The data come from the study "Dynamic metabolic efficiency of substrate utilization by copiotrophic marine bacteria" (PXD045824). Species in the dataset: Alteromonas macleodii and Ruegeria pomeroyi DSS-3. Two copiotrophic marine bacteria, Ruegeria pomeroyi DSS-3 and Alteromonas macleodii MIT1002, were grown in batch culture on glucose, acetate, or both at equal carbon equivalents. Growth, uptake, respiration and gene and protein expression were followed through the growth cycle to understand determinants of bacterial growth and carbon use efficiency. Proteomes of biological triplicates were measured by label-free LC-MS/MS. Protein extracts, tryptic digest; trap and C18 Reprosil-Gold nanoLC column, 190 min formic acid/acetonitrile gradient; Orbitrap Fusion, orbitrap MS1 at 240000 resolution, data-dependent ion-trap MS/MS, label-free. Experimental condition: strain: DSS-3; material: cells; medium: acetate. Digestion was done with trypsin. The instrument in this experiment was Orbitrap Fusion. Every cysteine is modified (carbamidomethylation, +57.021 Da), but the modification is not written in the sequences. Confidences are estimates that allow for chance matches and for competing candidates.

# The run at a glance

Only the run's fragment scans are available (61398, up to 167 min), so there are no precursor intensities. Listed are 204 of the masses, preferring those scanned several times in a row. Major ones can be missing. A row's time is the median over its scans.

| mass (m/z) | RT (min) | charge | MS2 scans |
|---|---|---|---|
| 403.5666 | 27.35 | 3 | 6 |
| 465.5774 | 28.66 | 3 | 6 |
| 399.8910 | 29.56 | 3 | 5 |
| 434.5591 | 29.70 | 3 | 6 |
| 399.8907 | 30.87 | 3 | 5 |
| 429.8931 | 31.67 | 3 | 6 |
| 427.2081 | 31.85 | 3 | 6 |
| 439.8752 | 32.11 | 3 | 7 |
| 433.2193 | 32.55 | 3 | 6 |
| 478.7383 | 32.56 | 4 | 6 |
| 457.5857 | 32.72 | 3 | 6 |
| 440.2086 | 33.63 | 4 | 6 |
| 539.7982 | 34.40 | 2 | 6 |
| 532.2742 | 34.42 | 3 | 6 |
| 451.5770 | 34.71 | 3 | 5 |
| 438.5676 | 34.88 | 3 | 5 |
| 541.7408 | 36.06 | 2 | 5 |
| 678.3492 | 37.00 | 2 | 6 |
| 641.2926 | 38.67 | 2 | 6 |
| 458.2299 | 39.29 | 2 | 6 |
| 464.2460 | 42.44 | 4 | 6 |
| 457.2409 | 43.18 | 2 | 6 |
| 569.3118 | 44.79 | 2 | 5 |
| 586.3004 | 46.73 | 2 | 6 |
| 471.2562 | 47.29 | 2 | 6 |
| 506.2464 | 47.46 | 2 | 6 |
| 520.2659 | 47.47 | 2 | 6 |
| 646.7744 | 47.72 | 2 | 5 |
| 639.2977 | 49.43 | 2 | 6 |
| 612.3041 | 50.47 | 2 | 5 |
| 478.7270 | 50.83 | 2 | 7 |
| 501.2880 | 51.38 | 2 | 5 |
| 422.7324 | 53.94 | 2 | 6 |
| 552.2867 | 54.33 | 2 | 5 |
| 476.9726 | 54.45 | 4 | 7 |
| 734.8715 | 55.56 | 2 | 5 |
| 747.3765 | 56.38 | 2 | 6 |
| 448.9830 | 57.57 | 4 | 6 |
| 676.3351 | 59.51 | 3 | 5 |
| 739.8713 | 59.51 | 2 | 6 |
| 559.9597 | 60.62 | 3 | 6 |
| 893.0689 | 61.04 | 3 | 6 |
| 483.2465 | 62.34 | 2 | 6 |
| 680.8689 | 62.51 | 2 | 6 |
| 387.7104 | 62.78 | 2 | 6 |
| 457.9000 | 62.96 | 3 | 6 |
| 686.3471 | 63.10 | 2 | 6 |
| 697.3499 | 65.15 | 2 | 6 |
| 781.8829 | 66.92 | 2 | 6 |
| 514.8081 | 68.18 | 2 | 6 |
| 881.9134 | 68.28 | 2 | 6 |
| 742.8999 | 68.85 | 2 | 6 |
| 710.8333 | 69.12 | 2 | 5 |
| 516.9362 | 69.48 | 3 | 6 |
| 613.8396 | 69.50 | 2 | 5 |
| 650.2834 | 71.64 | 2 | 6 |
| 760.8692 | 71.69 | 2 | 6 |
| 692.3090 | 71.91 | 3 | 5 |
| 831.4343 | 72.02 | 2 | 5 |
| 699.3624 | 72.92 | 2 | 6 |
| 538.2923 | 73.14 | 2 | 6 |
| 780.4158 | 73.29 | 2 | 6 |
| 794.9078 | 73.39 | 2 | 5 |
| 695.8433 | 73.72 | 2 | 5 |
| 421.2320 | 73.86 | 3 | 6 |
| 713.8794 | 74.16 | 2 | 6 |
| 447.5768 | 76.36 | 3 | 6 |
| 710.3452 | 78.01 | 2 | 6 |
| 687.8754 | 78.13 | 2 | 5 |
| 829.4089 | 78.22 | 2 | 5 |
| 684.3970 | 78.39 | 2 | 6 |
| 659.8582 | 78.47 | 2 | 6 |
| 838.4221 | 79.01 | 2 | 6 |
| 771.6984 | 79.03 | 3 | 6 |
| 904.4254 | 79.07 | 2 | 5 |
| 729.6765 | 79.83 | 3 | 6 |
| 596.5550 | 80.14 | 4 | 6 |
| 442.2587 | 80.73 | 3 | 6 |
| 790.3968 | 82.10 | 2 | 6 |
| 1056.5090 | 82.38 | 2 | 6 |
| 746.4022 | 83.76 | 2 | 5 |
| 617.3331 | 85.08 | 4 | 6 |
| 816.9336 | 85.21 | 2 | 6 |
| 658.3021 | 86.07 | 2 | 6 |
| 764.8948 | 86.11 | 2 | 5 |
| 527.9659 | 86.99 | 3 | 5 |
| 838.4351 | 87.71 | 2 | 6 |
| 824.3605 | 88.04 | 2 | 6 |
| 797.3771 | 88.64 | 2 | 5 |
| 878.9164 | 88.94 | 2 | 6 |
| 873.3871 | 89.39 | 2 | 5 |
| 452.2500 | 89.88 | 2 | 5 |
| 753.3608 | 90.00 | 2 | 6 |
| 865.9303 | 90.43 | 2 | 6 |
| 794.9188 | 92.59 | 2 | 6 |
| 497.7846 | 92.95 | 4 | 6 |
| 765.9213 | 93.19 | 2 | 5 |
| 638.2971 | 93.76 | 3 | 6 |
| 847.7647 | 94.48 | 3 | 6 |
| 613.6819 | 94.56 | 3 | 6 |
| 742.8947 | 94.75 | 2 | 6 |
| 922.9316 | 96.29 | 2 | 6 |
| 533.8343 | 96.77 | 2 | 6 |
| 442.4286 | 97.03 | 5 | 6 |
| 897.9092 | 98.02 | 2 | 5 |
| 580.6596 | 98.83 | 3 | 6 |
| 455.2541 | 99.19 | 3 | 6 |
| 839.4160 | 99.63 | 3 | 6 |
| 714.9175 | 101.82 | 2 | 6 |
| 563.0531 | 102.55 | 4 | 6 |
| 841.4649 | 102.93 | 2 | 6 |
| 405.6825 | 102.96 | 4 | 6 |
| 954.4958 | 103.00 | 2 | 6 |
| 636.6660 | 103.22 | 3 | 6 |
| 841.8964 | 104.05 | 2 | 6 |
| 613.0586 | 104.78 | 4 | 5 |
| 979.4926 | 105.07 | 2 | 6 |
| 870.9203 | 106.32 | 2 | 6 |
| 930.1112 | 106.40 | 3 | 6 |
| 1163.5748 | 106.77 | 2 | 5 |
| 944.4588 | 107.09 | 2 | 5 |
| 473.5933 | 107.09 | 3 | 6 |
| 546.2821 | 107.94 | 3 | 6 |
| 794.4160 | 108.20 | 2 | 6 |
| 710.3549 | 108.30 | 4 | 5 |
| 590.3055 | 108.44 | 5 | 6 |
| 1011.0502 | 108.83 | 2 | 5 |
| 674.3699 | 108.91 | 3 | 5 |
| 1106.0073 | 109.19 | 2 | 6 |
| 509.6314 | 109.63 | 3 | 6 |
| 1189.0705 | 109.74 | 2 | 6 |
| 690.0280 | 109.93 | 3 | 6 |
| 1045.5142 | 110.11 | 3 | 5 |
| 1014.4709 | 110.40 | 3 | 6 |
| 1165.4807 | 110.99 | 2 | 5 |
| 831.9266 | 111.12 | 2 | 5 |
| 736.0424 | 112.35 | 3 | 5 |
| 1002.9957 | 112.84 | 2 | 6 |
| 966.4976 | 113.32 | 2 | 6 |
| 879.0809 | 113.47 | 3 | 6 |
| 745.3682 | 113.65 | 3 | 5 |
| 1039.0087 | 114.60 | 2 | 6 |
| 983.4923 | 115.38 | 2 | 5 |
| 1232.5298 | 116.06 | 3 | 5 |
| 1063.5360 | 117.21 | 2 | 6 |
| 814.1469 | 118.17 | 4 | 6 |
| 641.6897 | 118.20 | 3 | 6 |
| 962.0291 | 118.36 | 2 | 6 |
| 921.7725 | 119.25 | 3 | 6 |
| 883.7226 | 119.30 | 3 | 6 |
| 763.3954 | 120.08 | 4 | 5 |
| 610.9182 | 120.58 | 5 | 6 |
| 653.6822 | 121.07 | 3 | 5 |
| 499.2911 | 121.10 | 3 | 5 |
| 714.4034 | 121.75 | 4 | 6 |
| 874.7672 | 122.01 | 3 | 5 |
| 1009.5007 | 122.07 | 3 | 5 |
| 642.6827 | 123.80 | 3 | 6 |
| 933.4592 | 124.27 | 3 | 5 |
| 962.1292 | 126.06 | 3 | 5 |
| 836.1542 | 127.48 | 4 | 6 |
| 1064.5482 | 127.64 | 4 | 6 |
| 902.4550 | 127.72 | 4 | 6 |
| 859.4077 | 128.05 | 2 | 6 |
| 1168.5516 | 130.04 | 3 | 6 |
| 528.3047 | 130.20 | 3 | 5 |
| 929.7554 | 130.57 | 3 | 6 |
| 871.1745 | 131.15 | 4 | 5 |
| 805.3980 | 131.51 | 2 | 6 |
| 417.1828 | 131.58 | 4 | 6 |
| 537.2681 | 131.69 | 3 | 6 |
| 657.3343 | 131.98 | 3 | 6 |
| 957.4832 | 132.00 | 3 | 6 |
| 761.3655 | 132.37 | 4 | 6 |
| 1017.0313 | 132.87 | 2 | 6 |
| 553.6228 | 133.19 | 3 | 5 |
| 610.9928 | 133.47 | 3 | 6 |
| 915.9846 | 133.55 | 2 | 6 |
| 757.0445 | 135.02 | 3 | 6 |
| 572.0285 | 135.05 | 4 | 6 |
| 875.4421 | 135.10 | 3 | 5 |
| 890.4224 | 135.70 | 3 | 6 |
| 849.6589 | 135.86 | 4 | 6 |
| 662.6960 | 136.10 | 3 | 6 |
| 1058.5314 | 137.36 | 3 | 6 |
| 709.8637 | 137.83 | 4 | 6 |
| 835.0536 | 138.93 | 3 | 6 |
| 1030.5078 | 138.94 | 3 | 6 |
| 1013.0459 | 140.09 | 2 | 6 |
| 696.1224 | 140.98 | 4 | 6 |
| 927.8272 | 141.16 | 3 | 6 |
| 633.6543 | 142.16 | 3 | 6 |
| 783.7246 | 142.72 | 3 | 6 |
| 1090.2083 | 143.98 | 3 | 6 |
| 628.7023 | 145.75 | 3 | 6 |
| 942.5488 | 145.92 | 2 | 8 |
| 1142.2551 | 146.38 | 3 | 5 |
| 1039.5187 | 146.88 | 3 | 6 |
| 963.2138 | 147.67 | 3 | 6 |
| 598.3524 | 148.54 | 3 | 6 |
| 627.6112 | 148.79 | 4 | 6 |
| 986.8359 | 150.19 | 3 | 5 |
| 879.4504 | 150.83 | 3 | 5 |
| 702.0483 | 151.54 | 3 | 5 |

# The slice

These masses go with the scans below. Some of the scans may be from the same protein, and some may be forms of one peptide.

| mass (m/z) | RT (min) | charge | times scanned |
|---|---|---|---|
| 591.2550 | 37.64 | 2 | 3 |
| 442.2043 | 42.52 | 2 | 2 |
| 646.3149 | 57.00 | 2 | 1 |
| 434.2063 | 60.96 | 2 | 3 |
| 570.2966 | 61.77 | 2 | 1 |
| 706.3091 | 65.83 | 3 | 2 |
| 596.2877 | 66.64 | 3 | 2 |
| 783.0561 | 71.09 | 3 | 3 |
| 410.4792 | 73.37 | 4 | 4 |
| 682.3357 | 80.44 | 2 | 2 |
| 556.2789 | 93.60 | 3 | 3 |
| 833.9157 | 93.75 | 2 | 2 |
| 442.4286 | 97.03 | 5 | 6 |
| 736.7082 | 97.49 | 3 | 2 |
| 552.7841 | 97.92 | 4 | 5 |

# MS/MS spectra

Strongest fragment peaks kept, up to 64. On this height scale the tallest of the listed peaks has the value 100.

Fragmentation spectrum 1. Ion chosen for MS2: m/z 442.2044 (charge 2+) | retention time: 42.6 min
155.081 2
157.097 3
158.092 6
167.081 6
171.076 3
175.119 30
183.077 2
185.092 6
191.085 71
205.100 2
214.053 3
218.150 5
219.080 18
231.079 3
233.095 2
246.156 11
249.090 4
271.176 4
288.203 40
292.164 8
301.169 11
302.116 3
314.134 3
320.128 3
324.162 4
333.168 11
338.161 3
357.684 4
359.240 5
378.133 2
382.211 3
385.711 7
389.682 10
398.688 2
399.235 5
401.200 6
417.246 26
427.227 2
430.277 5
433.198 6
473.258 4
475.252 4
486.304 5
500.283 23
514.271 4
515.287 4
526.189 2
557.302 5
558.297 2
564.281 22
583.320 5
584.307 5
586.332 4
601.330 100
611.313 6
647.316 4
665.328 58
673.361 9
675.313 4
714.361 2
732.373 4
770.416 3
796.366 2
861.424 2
Ion assignments:
y1 +R 175.119
y2 +I 288.203
y3 +E 417.246
y4 +M(ox) 564.281
y5 +T 665.328
y5++ 333.168
y6 +M 796.366
y6++ 398.688
b2 +SM 219.080
b3 +T 320.128
y1-NH3 158.092
y2-NH3 271.176
y3-H2O 399.235
y4-CH4SO 500.283
y5-CH4SO 601.330
y5-H2O 647.316
y5-CH4SO++ 301.169
y5-H2O++ 324.162
y6-CH4SO 732.373
y6-H2O++ 389.682
b3-H2O 302.116
a2 191.085
precursor-H2O++ 433.198
internal MT-CO 205.100
internal TM(ox)-H2O 231.079
internal MT 233.095
internal TM(ox) 249.090
internal TM(ox)E 378.133
Match: SMTM(ox)EIR
Confidence in the match: almost certain, 99%
Protein: Succinate dehydrogenase flavoprotein subunit (sdhA, Q5LXE8)

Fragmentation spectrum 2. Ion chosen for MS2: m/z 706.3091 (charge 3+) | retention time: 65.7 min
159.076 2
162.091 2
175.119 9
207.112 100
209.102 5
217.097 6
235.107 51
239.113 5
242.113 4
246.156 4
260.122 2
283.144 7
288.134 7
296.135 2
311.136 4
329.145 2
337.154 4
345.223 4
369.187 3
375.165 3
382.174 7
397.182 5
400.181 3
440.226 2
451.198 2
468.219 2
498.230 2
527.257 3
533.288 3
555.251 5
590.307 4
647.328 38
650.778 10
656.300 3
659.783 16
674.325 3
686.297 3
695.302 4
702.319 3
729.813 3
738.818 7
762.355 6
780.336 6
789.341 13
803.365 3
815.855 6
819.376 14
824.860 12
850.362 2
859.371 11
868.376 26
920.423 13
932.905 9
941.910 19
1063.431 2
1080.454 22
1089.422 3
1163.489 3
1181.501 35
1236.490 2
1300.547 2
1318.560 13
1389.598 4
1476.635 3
Ion assignments:
y1 +R 175.119
y2 +A 246.156
y3 +V 345.223
y5 +GM 533.288
y6 +G 590.307
y7 +G 647.328
y8 +D 762.355
y9 +G 819.376
y10 +T 920.423
y11 +C 1080.454
y12 +T 1181.501
y13 +H 1318.560
y13++ 659.783
y14 +A 1389.598
y14++ 695.302
y15 +S 1476.635
y15++ 738.818
y16++ +T 789.341
y17++ +A 824.860
y18++ +S 868.376
y19++ +F 941.910
b2 +AY 235.107
b3 +F 382.174
y11-NH3 1063.431
y12-H2O 1163.489
y13-H2O 1300.547
y13-H2O++ 650.778
y14-H2O++ 686.297
y15-H2O++ 729.813
y16-H2O++ 780.336
y17-H2O++ 815.855
y18-H2O++ 859.371
y19-H2O++ 932.905
b2-H2O 217.097
b4-H2O 451.198
a2 207.112
internal SA 159.076
internal AH 209.102
internal HT 239.113
internal SAT-H2O 242.113
internal SAT 260.122
internal YF-CO 283.144
internal SAH 296.135
internal YF 311.136
internal TSAH 397.182
Match: AYFSATSAHTCTGDGGGMVAR
Confidence in the match: almost certain, 99%
Protein: Succinate dehydrogenase flavoprotein subunit (sdhA, Q5LXE8)

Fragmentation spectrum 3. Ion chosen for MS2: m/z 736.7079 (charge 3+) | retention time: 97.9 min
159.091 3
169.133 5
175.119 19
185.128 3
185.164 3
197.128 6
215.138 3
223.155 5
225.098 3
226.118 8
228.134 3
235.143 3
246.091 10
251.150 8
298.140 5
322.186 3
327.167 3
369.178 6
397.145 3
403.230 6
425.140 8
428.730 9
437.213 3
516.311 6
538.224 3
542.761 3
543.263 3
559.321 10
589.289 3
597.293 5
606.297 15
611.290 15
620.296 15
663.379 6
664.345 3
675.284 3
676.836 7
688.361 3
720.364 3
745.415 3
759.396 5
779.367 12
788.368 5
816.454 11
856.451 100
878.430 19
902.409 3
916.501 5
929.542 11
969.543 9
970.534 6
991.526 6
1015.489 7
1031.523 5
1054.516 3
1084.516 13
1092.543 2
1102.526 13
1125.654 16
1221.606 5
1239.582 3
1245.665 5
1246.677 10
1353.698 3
Ion assignments:
y1 +R 175.119
y5 559.321
y6 +E 688.361
y7 +A 759.396
y8 +P 856.451
y8++ 428.730
y9 +L 969.543
b4 425.140
b5 +I 538.224
b6 +H 675.284
b7 +L 788.368
b8 +N 902.409
b9 +L 1015.489
b10 +S 1102.526
b11 +H 1239.582
b11++ 620.296
b12++ +L 676.836
b10-H2O 1084.516
b10-H2O++ 542.761
b11-H2O++ 611.290
a4 397.145
internal AL 185.128
internal HI-CO 223.155
internal SH 225.098
internal LN 228.134
internal HI 251.150
internal PAE 298.140
internal PAEA 369.178
b10-H2O++ iso1 543.263
Match: DGDHIHLNLSHLPAEALAER
Confidence in the match: almost certain, 99%
Protein: Succinate dehydrogenase flavoprotein subunit (sdhA, Q5LXE8)

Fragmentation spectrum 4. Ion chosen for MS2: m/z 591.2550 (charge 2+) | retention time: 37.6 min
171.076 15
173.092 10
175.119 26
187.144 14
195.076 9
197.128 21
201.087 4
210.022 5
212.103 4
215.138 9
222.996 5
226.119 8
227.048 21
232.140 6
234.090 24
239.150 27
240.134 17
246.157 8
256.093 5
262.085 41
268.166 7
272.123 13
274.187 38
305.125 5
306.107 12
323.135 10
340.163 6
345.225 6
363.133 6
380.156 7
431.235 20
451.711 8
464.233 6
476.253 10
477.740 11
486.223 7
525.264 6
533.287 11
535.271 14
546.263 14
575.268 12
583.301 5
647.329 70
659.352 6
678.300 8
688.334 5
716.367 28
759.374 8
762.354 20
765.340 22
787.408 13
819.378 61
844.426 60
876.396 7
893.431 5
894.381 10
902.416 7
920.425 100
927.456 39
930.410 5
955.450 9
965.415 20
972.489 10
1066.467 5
Against scan 2, this peptide measures about 935.41 Da lighter. The peaks in common include that scan's y1, y2, y3, y5, y7, y8, y9 and y10.
Ion assignments:
y1 +R 175.119
y2 +A 246.157
y3 +V 345.225
y5 +GM 533.287
y7 +GG 647.329
y8 +D 762.354
y9 +G 819.378
y10 +T 920.425
b2 +TC 262.085
b3 +T 363.133
y10-H2O 902.416
y10-H2O++ 451.711
a2 234.090
Match: TCTGDGGGMVAR
Confidence in the match: almost certain, 99%
Protein: Succinate dehydrogenase flavoprotein subunit (sdhA, Q5LXE8)

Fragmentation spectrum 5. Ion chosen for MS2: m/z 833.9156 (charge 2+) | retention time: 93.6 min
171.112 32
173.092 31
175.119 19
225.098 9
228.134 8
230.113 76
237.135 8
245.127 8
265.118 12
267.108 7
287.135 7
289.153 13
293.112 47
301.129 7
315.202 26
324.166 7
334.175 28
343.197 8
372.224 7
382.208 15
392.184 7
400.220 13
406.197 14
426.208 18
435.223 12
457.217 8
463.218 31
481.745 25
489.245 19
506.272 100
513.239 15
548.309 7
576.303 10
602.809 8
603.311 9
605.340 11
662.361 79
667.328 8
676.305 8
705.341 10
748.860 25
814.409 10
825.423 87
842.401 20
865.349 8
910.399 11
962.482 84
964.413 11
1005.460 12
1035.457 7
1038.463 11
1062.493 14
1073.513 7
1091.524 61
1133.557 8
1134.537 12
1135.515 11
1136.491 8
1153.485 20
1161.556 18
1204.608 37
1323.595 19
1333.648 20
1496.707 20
Ion assignments:
y1 +R 175.119
y4 +PFS 506.272
y5 +V 605.340
y6 +G 662.361
y7 +Y 825.423
y8 +H 962.482
y8++ 481.745
y9 +E 1091.524
y10 +L 1204.608
y10++ 602.809
y11 +E 1333.648
y11++ 667.328
y12 +Y 1496.707
y12++ 748.860
b2 +AV 171.112
b3 +Y 334.175
b4 +E 463.218
b5 +L 576.303
b6 +E 705.341
b7 +H 842.401
b8 +Y 1005.460
b9 +G 1062.493
b10 +V 1161.556
y2-NH3 245.127
y4-NH3 489.245
y9-H2O 1073.513
a4 435.223
a5 548.309
a7 814.409
a10 1133.557
internal YE-CO 265.118
internal EH 267.108
internal YE 293.112
internal HY 301.129
internal YEL 406.197
internal HYGV 457.217
y10++ iso1 603.311
Match: AVYELEHYGVPFSR
Confidence in the match: almost certain, 99%
Protein: Succinate dehydrogenase flavoprotein subunit (sdhA, Q5LXE8)

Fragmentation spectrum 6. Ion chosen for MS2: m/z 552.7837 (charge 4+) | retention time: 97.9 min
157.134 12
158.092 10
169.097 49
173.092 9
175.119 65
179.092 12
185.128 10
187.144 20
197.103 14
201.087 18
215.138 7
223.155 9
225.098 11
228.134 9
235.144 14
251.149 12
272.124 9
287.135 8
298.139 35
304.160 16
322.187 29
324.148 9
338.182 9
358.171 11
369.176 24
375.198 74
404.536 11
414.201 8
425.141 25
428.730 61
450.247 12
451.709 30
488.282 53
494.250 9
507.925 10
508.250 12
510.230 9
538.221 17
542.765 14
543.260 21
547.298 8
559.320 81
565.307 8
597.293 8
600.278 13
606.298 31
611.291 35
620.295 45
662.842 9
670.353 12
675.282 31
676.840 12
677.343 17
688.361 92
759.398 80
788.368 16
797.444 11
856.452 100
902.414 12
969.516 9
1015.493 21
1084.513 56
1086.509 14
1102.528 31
The same neutral mass as scan 3, in a different charge state and at about the same time. The peaks in common include that scan's b11++, b12++, y1, y5, y6, y7, y8 and y8++.
Ion assignments:
y1 +R 175.119
y2 +E 304.160
y3 +A 375.198
y4 +L 488.282
y5 +A 559.320
y6 +E 688.361
y7 +A 759.398
y8 +P 856.452
y8++ 428.730
b4 425.141
b5 +I 538.221
b6 +H 675.282
b7 +L 788.368
b8 +N 902.414
b8++ 451.709
b9 +L 1015.493
b9++ 508.250
b10 +S 1102.528
b11++ +H 620.295
b12++ +L 676.840
y1-NH3 158.092
y2-NH3 287.135
y3-NH3 358.171
y6-H2O 670.353
b10-H2O 1084.513
b10-H2O++ 542.765
b11-H2O++ 611.291
a5 510.230
internal AL-CO 157.134
internal PA 169.097
internal AE-CO 173.092
internal AL 185.128
internal SH-CO 197.103
internal AE 201.087
internal HI-CO 223.155
internal SH 225.098
internal LN 228.134
internal HI 251.149
internal AEA 272.124
internal PAE 298.139
internal LSH 338.182
internal PAEA 369.176
b12++ iso1 677.343
Match: DGDHIHLNLSHLPAEALAER
Confidence in the match: almost certain, 99%
Protein: Succinate dehydrogenase flavoprotein subunit (sdhA, Q5LXE8)

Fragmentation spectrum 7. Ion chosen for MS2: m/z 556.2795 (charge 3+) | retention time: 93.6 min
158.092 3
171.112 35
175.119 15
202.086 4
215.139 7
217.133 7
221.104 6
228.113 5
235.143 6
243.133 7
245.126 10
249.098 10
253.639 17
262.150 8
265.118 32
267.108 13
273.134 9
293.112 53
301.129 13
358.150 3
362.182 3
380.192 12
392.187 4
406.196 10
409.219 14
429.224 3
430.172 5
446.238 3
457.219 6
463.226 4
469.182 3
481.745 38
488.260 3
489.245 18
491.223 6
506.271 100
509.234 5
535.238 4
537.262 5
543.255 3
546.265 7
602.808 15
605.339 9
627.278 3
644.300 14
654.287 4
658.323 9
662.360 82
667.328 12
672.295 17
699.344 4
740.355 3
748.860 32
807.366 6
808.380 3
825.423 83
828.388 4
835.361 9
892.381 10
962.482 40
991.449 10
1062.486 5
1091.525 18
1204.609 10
The same neutral mass as scan 5, at another charge and at about the same time. Shared peaks include scan 5's y7, y8, y8++, y9, y10, y10++, y11++ and y12++.
Ion assignments:
y1 +R 175.119
y2 +S 262.150
y3 +F 409.219
y4 +P 506.271
y4++ 253.639
y5 +V 605.339
y6 +G 662.360
y7 +Y 825.423
y8 +H 962.482
y8++ 481.745
y9 +E 1091.525
y9++ 546.265
y10 +L 1204.609
y10++ 602.808
y11++ +E 667.328
y12++ +Y 748.860
b2 +AV 171.112
b9 1062.486
y1-NH3 158.092
y2-NH3 245.126
y4-H2O 488.260
y4-NH3 489.245
y9-H2O++ 537.262
y11-H2O++ 658.323
internal EL-CO 215.139
internal EL 243.133
internal EH-H2O 249.098
internal YE-CO 265.118
internal EH 267.108
internal HY-CO 273.134
internal YE 293.112
internal HY 301.129
internal HYG 358.150
internal LEH-H2O 362.182
internal LEH 380.192
internal YEL 406.196
internal EHY 430.172
internal HYGV 457.219
internal ELEH 509.234
internal YELE 535.238
internal LEHY 543.255
Match: AVYELEHYGVPFSR
Confidence in the match: almost certain, 99%
Protein: Succinate dehydrogenase flavoprotein subunit (sdhA, Q5LXE8)

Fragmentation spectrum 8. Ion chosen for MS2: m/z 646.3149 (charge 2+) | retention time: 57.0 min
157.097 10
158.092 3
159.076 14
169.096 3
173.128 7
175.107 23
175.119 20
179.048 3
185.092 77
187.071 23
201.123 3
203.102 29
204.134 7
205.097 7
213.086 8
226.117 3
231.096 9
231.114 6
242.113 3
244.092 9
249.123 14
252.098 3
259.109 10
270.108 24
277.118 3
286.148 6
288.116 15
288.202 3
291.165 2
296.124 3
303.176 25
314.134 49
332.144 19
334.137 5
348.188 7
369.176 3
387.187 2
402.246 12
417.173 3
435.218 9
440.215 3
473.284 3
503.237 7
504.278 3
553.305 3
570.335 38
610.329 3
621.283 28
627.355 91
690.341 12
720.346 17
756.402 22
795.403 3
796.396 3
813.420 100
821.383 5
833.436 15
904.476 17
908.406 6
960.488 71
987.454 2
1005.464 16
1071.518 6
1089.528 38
Ion assignments:
y1 +R 175.119
y2 +Q 303.176
y3 +V 402.246
y4 +A 473.284
y5 +P 570.335
y6 +G 627.355
y7 +E 756.402
y8 +G 813.420
y9 +F 960.488
y10 +E 1089.528
b2 +TT 203.102
b3 +E 332.144
y1-NH3 158.092
y2-NH3 286.148
y5-NH3 553.305
y6-NH3 610.329
y8-H2O 795.403
y8-NH3 796.396
y10-H2O 1071.518
b2-H2O 185.092
b3-H2O 314.134
a2 175.107
internal GE-CO 159.076
internal PA 169.096
internal GE 187.071
internal FG 205.097
internal TE-H2O 213.086
internal GPA 226.117
internal TE 231.096
internal GEG 244.092
internal EF-CO 249.123
internal EF-H2O 259.109
internal EF 277.118
internal EFG 334.137
Match: TTEFGEGPAVQR
Confidence in the match: almost certain, 99%
Protein: Succinate dehydrogenase flavoprotein subunit (sdhA, Q5LXE8)

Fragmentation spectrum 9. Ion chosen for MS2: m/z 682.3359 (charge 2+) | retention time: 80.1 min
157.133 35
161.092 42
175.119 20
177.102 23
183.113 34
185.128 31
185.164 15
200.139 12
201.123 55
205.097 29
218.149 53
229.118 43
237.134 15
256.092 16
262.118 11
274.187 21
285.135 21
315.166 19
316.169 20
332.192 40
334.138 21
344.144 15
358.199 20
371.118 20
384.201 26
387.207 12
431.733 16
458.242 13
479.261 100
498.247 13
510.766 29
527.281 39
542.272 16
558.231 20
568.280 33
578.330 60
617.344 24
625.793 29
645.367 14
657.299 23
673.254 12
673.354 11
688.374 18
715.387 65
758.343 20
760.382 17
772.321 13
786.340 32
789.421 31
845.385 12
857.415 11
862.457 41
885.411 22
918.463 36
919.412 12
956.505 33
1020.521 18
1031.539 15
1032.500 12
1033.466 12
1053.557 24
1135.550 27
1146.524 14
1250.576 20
Ion assignments:
y2 +AK 218.149
y3 +N 332.192
y4 +F 479.261
y5 +V 578.330
y6 +H 715.387
y6++ 358.199
y7 +F 862.457
y7++ 431.733
y9 +GT 1020.521
y9++ 510.766
y10 +D 1135.550
y10++ 568.280
y11 +D 1250.576
y11++ 625.793
b2 +LD 229.118
b3 +D 344.144
b7 786.340
b8 +V 885.411
b10 +FN 1146.524
y2-H2O 200.139
y3-NH3 315.166
a2 201.123
a7 758.343
a8 857.415
internal HV 237.134
internal FN 262.118
internal FH 285.135
internal FHV 384.201
internal HVFN 498.247
Match: LDDGTFHVFNAK
Confidence in the match: almost certain, 99%
Protein: Succinate dehydrogenase flavoprotein subunit (sdhA, Q5LXE8)

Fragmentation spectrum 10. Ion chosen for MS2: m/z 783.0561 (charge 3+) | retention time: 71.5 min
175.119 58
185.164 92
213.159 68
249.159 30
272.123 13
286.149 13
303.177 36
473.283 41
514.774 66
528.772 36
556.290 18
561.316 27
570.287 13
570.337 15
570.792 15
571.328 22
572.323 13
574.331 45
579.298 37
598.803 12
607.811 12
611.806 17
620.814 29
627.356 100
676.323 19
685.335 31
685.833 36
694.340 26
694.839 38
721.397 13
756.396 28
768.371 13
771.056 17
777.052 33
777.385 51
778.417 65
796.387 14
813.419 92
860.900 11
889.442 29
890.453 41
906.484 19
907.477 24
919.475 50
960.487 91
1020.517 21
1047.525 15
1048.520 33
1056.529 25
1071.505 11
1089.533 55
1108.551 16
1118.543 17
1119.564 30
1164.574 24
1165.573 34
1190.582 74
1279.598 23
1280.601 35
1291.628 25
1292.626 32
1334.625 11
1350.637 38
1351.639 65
Against scan 8, the neutral mass is about 1055.53 Da heavier. The peaks in common include scan 8's y2, y4, y5, y6, y7, y8, y9 and y10.
Ion assignments:
y1 +R 175.119
y2 +Q 303.177
y4 +AV 473.283
y5 +P 570.337
y6 +G 627.356
y7 +E 756.396
y8 +G 813.419
y9 +F 960.487
y10 +E 1089.533
y11 +T 1190.582
y12 +T 1291.628
b4 561.316
b8 919.475
b9 +H 1056.529
b9++ 528.772
b10++ +T 579.298
b12++ +TE 694.340
b14++ +FG 796.387
b15++ +E 860.900
y2-NH3 286.149
b10-H2O++ 570.287
b11-H2O++ 620.814
b12-H2O++ 685.335
b12-NH3++ 685.833
a2 249.159
precursor-H2O+++ 777.052
precursor-NH3+++ 777.385
b10-H2O++ iso1 570.792
b12++ iso1 694.839
y12 iso1 1292.626
Match: IYQRPFGGHTTEFGEGPAVQR
Confidence in the match: almost certain, 99%
Protein: Succinate dehydrogenase flavoprotein subunit (sdhA, Q5LXE8)
Likely interfering peptide: LVADGSNQGFTGLQR/2 at m/z 781.90, with b2 213.159, y5 574.331, y6 721.397, y7 778.417, y8 906.484, y9 1020.517, y11 1164.574, y12 1279.598, y13 1350.637

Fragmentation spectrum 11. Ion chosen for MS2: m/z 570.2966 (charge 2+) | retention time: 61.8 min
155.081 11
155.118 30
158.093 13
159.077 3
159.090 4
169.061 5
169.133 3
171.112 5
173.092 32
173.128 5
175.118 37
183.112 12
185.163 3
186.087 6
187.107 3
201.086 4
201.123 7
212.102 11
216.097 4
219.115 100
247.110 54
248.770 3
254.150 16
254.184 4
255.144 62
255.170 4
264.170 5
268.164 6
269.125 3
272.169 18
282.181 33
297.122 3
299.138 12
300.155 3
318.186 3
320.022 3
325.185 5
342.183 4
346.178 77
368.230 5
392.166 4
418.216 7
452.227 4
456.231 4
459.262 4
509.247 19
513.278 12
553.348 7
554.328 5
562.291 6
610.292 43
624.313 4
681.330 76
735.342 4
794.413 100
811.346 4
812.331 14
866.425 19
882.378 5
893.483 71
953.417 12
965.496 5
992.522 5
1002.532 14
Ion assignments:
y1 +R 175.118
y4 +GYG 452.227
y5 +G 509.247
y6 +T 610.292
y7 +A 681.330
y8 +L 794.413
y9 +V 893.483
b2 +M(ox)V 247.110
b3 +V 346.178
b4 +L 459.262
y1-NH3 158.093
b2-CH4SO 183.112
b3-CH4SO 282.181
a2 219.115
a3 318.186
internal AT-H2O 155.081
internal TG 159.077
internal AT 173.092
internal TGG 216.097
Match: M(ox)VVLATGGYGR
Confidence in the match: almost certain, 99%
Protein: Succinate dehydrogenase flavoprotein subunit (sdhA, Q5LXE8)

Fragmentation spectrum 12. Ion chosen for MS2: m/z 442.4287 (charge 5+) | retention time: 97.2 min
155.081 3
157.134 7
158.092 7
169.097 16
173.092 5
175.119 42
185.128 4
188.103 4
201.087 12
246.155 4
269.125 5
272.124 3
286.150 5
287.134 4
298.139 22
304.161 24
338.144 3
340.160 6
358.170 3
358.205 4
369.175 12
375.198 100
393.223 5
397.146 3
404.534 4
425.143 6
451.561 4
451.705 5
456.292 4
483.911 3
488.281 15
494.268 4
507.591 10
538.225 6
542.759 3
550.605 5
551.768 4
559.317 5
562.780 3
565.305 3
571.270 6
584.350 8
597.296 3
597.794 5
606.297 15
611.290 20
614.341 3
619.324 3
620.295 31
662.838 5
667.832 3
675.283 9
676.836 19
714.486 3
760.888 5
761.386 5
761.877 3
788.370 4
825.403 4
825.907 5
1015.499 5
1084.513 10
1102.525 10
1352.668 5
Same neutral mass as scan 6, in a different charge state. Recurring here: scan 6's b10, b11++, b12++, y1, y2, y3, y4 and y5.
Ion assignments:
y1 +R 175.119
y2 +E 304.161
y3 +A 375.198
y3++ 188.103
y4 +L 488.281
y5 +A 559.317
b4 425.143
b5 +I 538.225
b6 +H 675.283
b6++ 338.144
b7 +L 788.370
b8++ +N 451.705
b9 +L 1015.499
b10 +S 1102.525
b10++ 551.768
b11++ +H 620.295
b12 +L 1352.668
b12++ 676.836
b12+++ 451.561
b13+++ +P 483.911
b14++ +A 760.888
b14+++ 507.591
b15++ +E 825.403
b15+++ 550.605
y1-NH3 158.092
y2-H2O 286.150
y2-NH3 287.134
y3-NH3 358.170
b10-H2O 1084.513
b10-H2O++ 542.759
b11-H2O++ 611.290
b12-H2O++ 667.832
a4 397.146
internal AL-CO 157.134
internal PA 169.097
internal AE-CO 173.092
internal AL 185.128
internal AE 201.087
internal AEA 272.124
internal PAE 298.139
internal PAEA 369.175
b14++ iso1 761.386
b15++ iso1 825.907
Match: DGDHIHLNLSHLPAEALAER
Confidence in the match: almost certain, 99%
Protein: Succinate dehydrogenase flavoprotein subunit (sdhA, Q5LXE8)

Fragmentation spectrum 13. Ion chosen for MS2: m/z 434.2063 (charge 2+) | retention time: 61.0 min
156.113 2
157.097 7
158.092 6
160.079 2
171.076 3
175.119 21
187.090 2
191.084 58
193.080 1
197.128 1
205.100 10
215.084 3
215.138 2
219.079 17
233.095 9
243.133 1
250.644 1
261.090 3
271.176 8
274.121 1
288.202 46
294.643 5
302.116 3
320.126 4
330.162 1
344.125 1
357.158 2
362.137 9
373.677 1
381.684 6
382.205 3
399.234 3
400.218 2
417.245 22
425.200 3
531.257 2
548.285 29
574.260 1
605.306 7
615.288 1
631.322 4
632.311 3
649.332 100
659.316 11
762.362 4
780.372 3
Against scan 1, the neutral mass is about 16.00 Da lighter. Recurring here: scan 1's b2, b3, y1, y2 and y3. Shifted by that mass: scan 1's y4 to 548.285, y5 to 649.332, y6 to 780.372.
Ion assignments:
y1 +R 175.119
y2 +I 288.202
y3 +E 417.245
y4 +M 548.285
y5 +T 649.332
y6 +M 780.372
b2 +SM 219.079
b3 +T 320.126
y1-NH3 158.092
y2-NH3 271.176
y3-H2O 399.234
y3-NH3 400.218
y4-NH3 531.257
y5-H2O 631.322
y5-NH3 632.311
y6-H2O 762.362
y6-H2O++ 381.684
b3-H2O 302.116
a2 191.084
precursor-H2O++ 425.200
internal MT-CO 205.100
internal MT-H2O 215.084
internal EI-CO 215.138
internal MT 233.095
internal EI 243.133
internal ME 261.090
internal TME-H2O 344.125
internal TME 362.137
Match: SMTMEIR
Confidence in the match: almost certain, 99%
Protein: Succinate dehydrogenase flavoprotein subunit (sdhA, Q5LXE8)

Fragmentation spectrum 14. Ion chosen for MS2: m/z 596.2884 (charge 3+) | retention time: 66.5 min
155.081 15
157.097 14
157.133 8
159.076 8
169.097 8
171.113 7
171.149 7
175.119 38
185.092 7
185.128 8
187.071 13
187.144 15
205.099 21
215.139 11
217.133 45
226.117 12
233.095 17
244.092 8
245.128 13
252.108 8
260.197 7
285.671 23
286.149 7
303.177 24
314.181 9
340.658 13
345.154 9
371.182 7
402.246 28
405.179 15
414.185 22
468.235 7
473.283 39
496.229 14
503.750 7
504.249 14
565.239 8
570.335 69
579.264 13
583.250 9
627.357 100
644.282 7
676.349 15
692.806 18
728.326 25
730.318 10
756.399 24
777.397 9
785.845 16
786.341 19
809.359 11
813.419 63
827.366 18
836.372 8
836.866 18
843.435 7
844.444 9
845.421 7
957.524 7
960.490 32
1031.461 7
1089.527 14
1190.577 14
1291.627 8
Compared with scan 8, the neutral mass is about 495.23 Da heavier. The peaks in common include that scan's y3, y4, y5, y6, y7, y8, y9 and y10. Shifted by that mass: scan 8's b3 to 827.366 (b8 here).
Ion assignments:
y1 +R 175.119
y2 +Q 303.177
y3 +V 402.246
y4 +A 473.283
y5 +P 570.335
y5++ 285.671
y6 +G 627.357
y6++ 314.181
y7 +E 756.399
y8 +G 813.419
y9 +F 960.490
y10 +E 1089.527
y11 +T 1190.577
y12 +T 1291.627
b2 +PF 245.128
b5 +GGH 496.229
b8 +TTE 827.366
b8++ 414.185
b10 +FG 1031.461
y2-NH3 286.149
b6-H2O 579.264
b7-H2O++ 340.658
b8-H2O 809.359
b8-H2O++ 405.179
a2 217.133
a5 468.235
internal GP 155.081
internal GE-CO 159.076
internal PA 169.097
internal AV 171.113
internal GE 187.071
internal FG 205.099
internal GPA 226.117
internal GEG 244.092
internal GGH 252.108
Match: PFGGHTTEFGEGPAVQR
Confidence in the match: almost certain, 99%
Protein: Succinate dehydrogenase flavoprotein subunit (sdhA, Q5LXE8)

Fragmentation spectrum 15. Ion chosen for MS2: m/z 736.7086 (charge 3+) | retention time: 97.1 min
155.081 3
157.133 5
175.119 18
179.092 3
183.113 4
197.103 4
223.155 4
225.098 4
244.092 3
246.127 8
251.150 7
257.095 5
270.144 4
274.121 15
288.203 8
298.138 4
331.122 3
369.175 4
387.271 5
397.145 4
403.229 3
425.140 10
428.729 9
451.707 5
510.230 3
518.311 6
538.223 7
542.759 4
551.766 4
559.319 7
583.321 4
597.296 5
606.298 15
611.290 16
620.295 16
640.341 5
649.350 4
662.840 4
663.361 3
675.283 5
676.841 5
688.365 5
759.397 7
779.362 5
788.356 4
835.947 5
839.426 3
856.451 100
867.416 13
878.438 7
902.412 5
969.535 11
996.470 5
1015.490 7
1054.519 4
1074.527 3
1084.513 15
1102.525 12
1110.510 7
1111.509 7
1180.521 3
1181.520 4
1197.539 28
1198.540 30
The same neutral mass as scan 6, in a different charge state. The peaks in common include that scan's b11++, b12++, y1, y5, y6, y7, y8 and y8++.
Ion assignments:
y1 +R 175.119
y5 559.319
y6 +E 688.365
y7 +A 759.397
y8 +P 856.451
y8++ 428.729
y9 +L 969.535
y15++ 835.947
b4 425.140
b5 +I 538.223
b6 +H 675.283
b8 +LN 902.412
b8++ 451.707
b9 +L 1015.490
b10 +S 1102.525
b10++ 551.766
b11++ +H 620.295
b12++ +L 676.841
y8-NH3 839.426
b10-H2O 1084.513
b10-H2O++ 542.759
b11-H2O++ 611.290
a4 397.145
a5 510.230
a10 1074.527
internal SH-CO 197.103
internal HI-CO 223.155
internal SH 225.098
internal HI 251.150
internal PAE 298.138
internal PAEA 369.175
Match: DGDHIHLNLSHLPAEALAER
Confidence in the match: almost certain, 99%
Protein: Succinate dehydrogenase flavoprotein subunit (sdhA, Q5LXE8)
Likely interfering peptide: LCSNEMSMMVLR/2 at m/z 735.83, with b2 274.121, y2 288.203, y3 387.271, y4 518.311, y5 649.350, y8 996.470, y9 1110.510, y10 1197.539

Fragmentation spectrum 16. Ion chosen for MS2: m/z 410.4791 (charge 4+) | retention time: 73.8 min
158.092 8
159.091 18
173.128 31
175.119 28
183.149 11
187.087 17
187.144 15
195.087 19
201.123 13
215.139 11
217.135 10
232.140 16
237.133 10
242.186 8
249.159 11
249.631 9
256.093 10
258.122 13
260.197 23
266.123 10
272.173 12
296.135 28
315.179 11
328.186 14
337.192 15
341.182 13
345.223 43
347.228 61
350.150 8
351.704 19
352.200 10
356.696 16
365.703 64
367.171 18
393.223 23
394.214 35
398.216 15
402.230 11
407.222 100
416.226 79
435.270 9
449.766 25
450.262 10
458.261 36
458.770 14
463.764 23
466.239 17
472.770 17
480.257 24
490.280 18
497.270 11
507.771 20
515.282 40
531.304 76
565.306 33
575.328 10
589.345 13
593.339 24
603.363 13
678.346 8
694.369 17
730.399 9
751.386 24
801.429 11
Ion assignments:
y2 +LK 260.197
y3 +S 347.228
b3 +TGH 296.135
b4 +A 367.171
b5 +I 480.257
b6 +L 593.339
b7 +H 730.399
b7++ 365.703
b8++ +T 416.226
b9++ +L 472.770
y2-H2O 242.186
y4-NH3 458.261
y5-NH3 515.282
y6-NH3 678.346
b6-H2O 575.328
b7-H2O++ 356.696
b8-H2O++ 407.222
b9-H2O++ 463.764
internal SL-CO 173.128
internal TL-CO 187.144
internal GH 195.087
internal SL 201.123
internal TL 215.139
internal GHA 266.123
internal LHT 352.200
internal HAIL 435.270
Match: TGHAILHTLYGQSLK
Confidence in the match: almost certain, 99%
Protein: Succinate dehydrogenase flavoprotein subunit (sdhA, Q5LXE8)

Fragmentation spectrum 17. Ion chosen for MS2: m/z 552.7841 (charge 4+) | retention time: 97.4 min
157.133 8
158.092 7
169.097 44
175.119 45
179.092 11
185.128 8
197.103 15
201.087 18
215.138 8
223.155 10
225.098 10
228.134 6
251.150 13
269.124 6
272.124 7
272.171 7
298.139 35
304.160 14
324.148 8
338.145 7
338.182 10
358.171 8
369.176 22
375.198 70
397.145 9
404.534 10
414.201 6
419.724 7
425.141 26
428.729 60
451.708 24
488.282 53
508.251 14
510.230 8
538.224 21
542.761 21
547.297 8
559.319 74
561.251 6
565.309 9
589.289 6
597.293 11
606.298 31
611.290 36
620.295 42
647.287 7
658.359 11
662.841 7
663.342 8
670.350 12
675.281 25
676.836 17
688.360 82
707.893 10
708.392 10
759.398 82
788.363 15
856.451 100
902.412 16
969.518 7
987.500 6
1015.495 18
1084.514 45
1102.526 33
The same neutral mass as scan 12, at another charge and at about the same time. Shared peaks include scan 12's b10, b11++, b12++, y1, y2, y3, y4 and y5.
Ion assignments:
y1 +R 175.119
y2 +E 304.160
y3 +A 375.198
y4 +L 488.282
y5 +A 559.319
y6 +E 688.360
y7 +A 759.398
y8 +P 856.451
y8++ 428.729
b4 425.141
b5 +I 538.224
b6 +H 675.281
b6++ 338.145
b7 +L 788.363
b8 +N 902.412
b8++ 451.708
b9 +L 1015.495
b9++ 508.251
b10 +S 1102.526
b11++ +H 620.295
b12++ +L 676.836
y1-NH3 158.092
y3-NH3 358.171
y6-H2O 670.350
y8-H2O++ 419.724
b10-H2O 1084.514
b10-H2O++ 542.761
b11-H2O++ 611.290
a4 397.145
a5 510.230
a6 647.287
a9 987.500
internal AL-CO 157.133
internal PA 169.097
internal AL 185.128
internal SH-CO 197.103
internal AE 201.087
internal HI-CO 223.155
internal SH 225.098
internal LN 228.134
internal HI 251.150
internal AEA 272.124
internal PAE 298.139
internal LSH 338.182
internal PAEA 369.176
Match: DGDHIHLNLSHLPAEALAER
Confidence in the match: almost certain, 99%
Protein: Succinate dehydrogenase flavoprotein subunit (sdhA, Q5LXE8)

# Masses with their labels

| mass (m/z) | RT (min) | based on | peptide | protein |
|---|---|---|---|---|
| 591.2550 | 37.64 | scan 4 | TCTGDGGGMVAR | sdhA |
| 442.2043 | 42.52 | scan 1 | SMTM(ox)EIR | sdhA |
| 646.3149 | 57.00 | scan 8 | TTEFGEGPAVQR | sdhA |
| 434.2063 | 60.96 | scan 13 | SMTMEIR | sdhA |
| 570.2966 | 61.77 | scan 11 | M(ox)VVLATGGYGR | sdhA |
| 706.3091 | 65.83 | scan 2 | AYFSATSAHTCTGDGGGMVAR | sdhA |
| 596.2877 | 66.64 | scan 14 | PFGGHTTEFGEGPAVQR | sdhA |
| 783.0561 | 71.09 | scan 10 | IYQRPFGGHTTEFGEGPAVQR | sdhA |
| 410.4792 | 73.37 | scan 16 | TGHAILHTLYGQSLK | sdhA |
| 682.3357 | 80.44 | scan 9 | LDDGTFHVFNAK | sdhA |
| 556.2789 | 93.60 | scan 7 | AVYELEHYGVPFSR | sdhA |
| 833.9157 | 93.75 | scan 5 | AVYELEHYGVPFSR | sdhA |
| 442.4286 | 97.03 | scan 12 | DGDHIHLNLSHLPAEALAER | sdhA |
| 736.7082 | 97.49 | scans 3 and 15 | DGDHIHLNLSHLPAEALAER | sdhA |
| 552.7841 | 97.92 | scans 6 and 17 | DGDHIHLNLSHLPAEALAER | sdhA |

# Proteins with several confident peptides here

- Scans 1, 2, 3, 4, 5, 6, 7, 8, 9, 10, 11, 12, 13, 14, 15, 16 and 17: 11 peptides of Succinate dehydrogenase flavoprotein subunit (sdhA, Q5LXE8). These scans cover residues 98-111, 117-137, 145-159, 189-232, 296-302 and 310-329 of its 601 residues.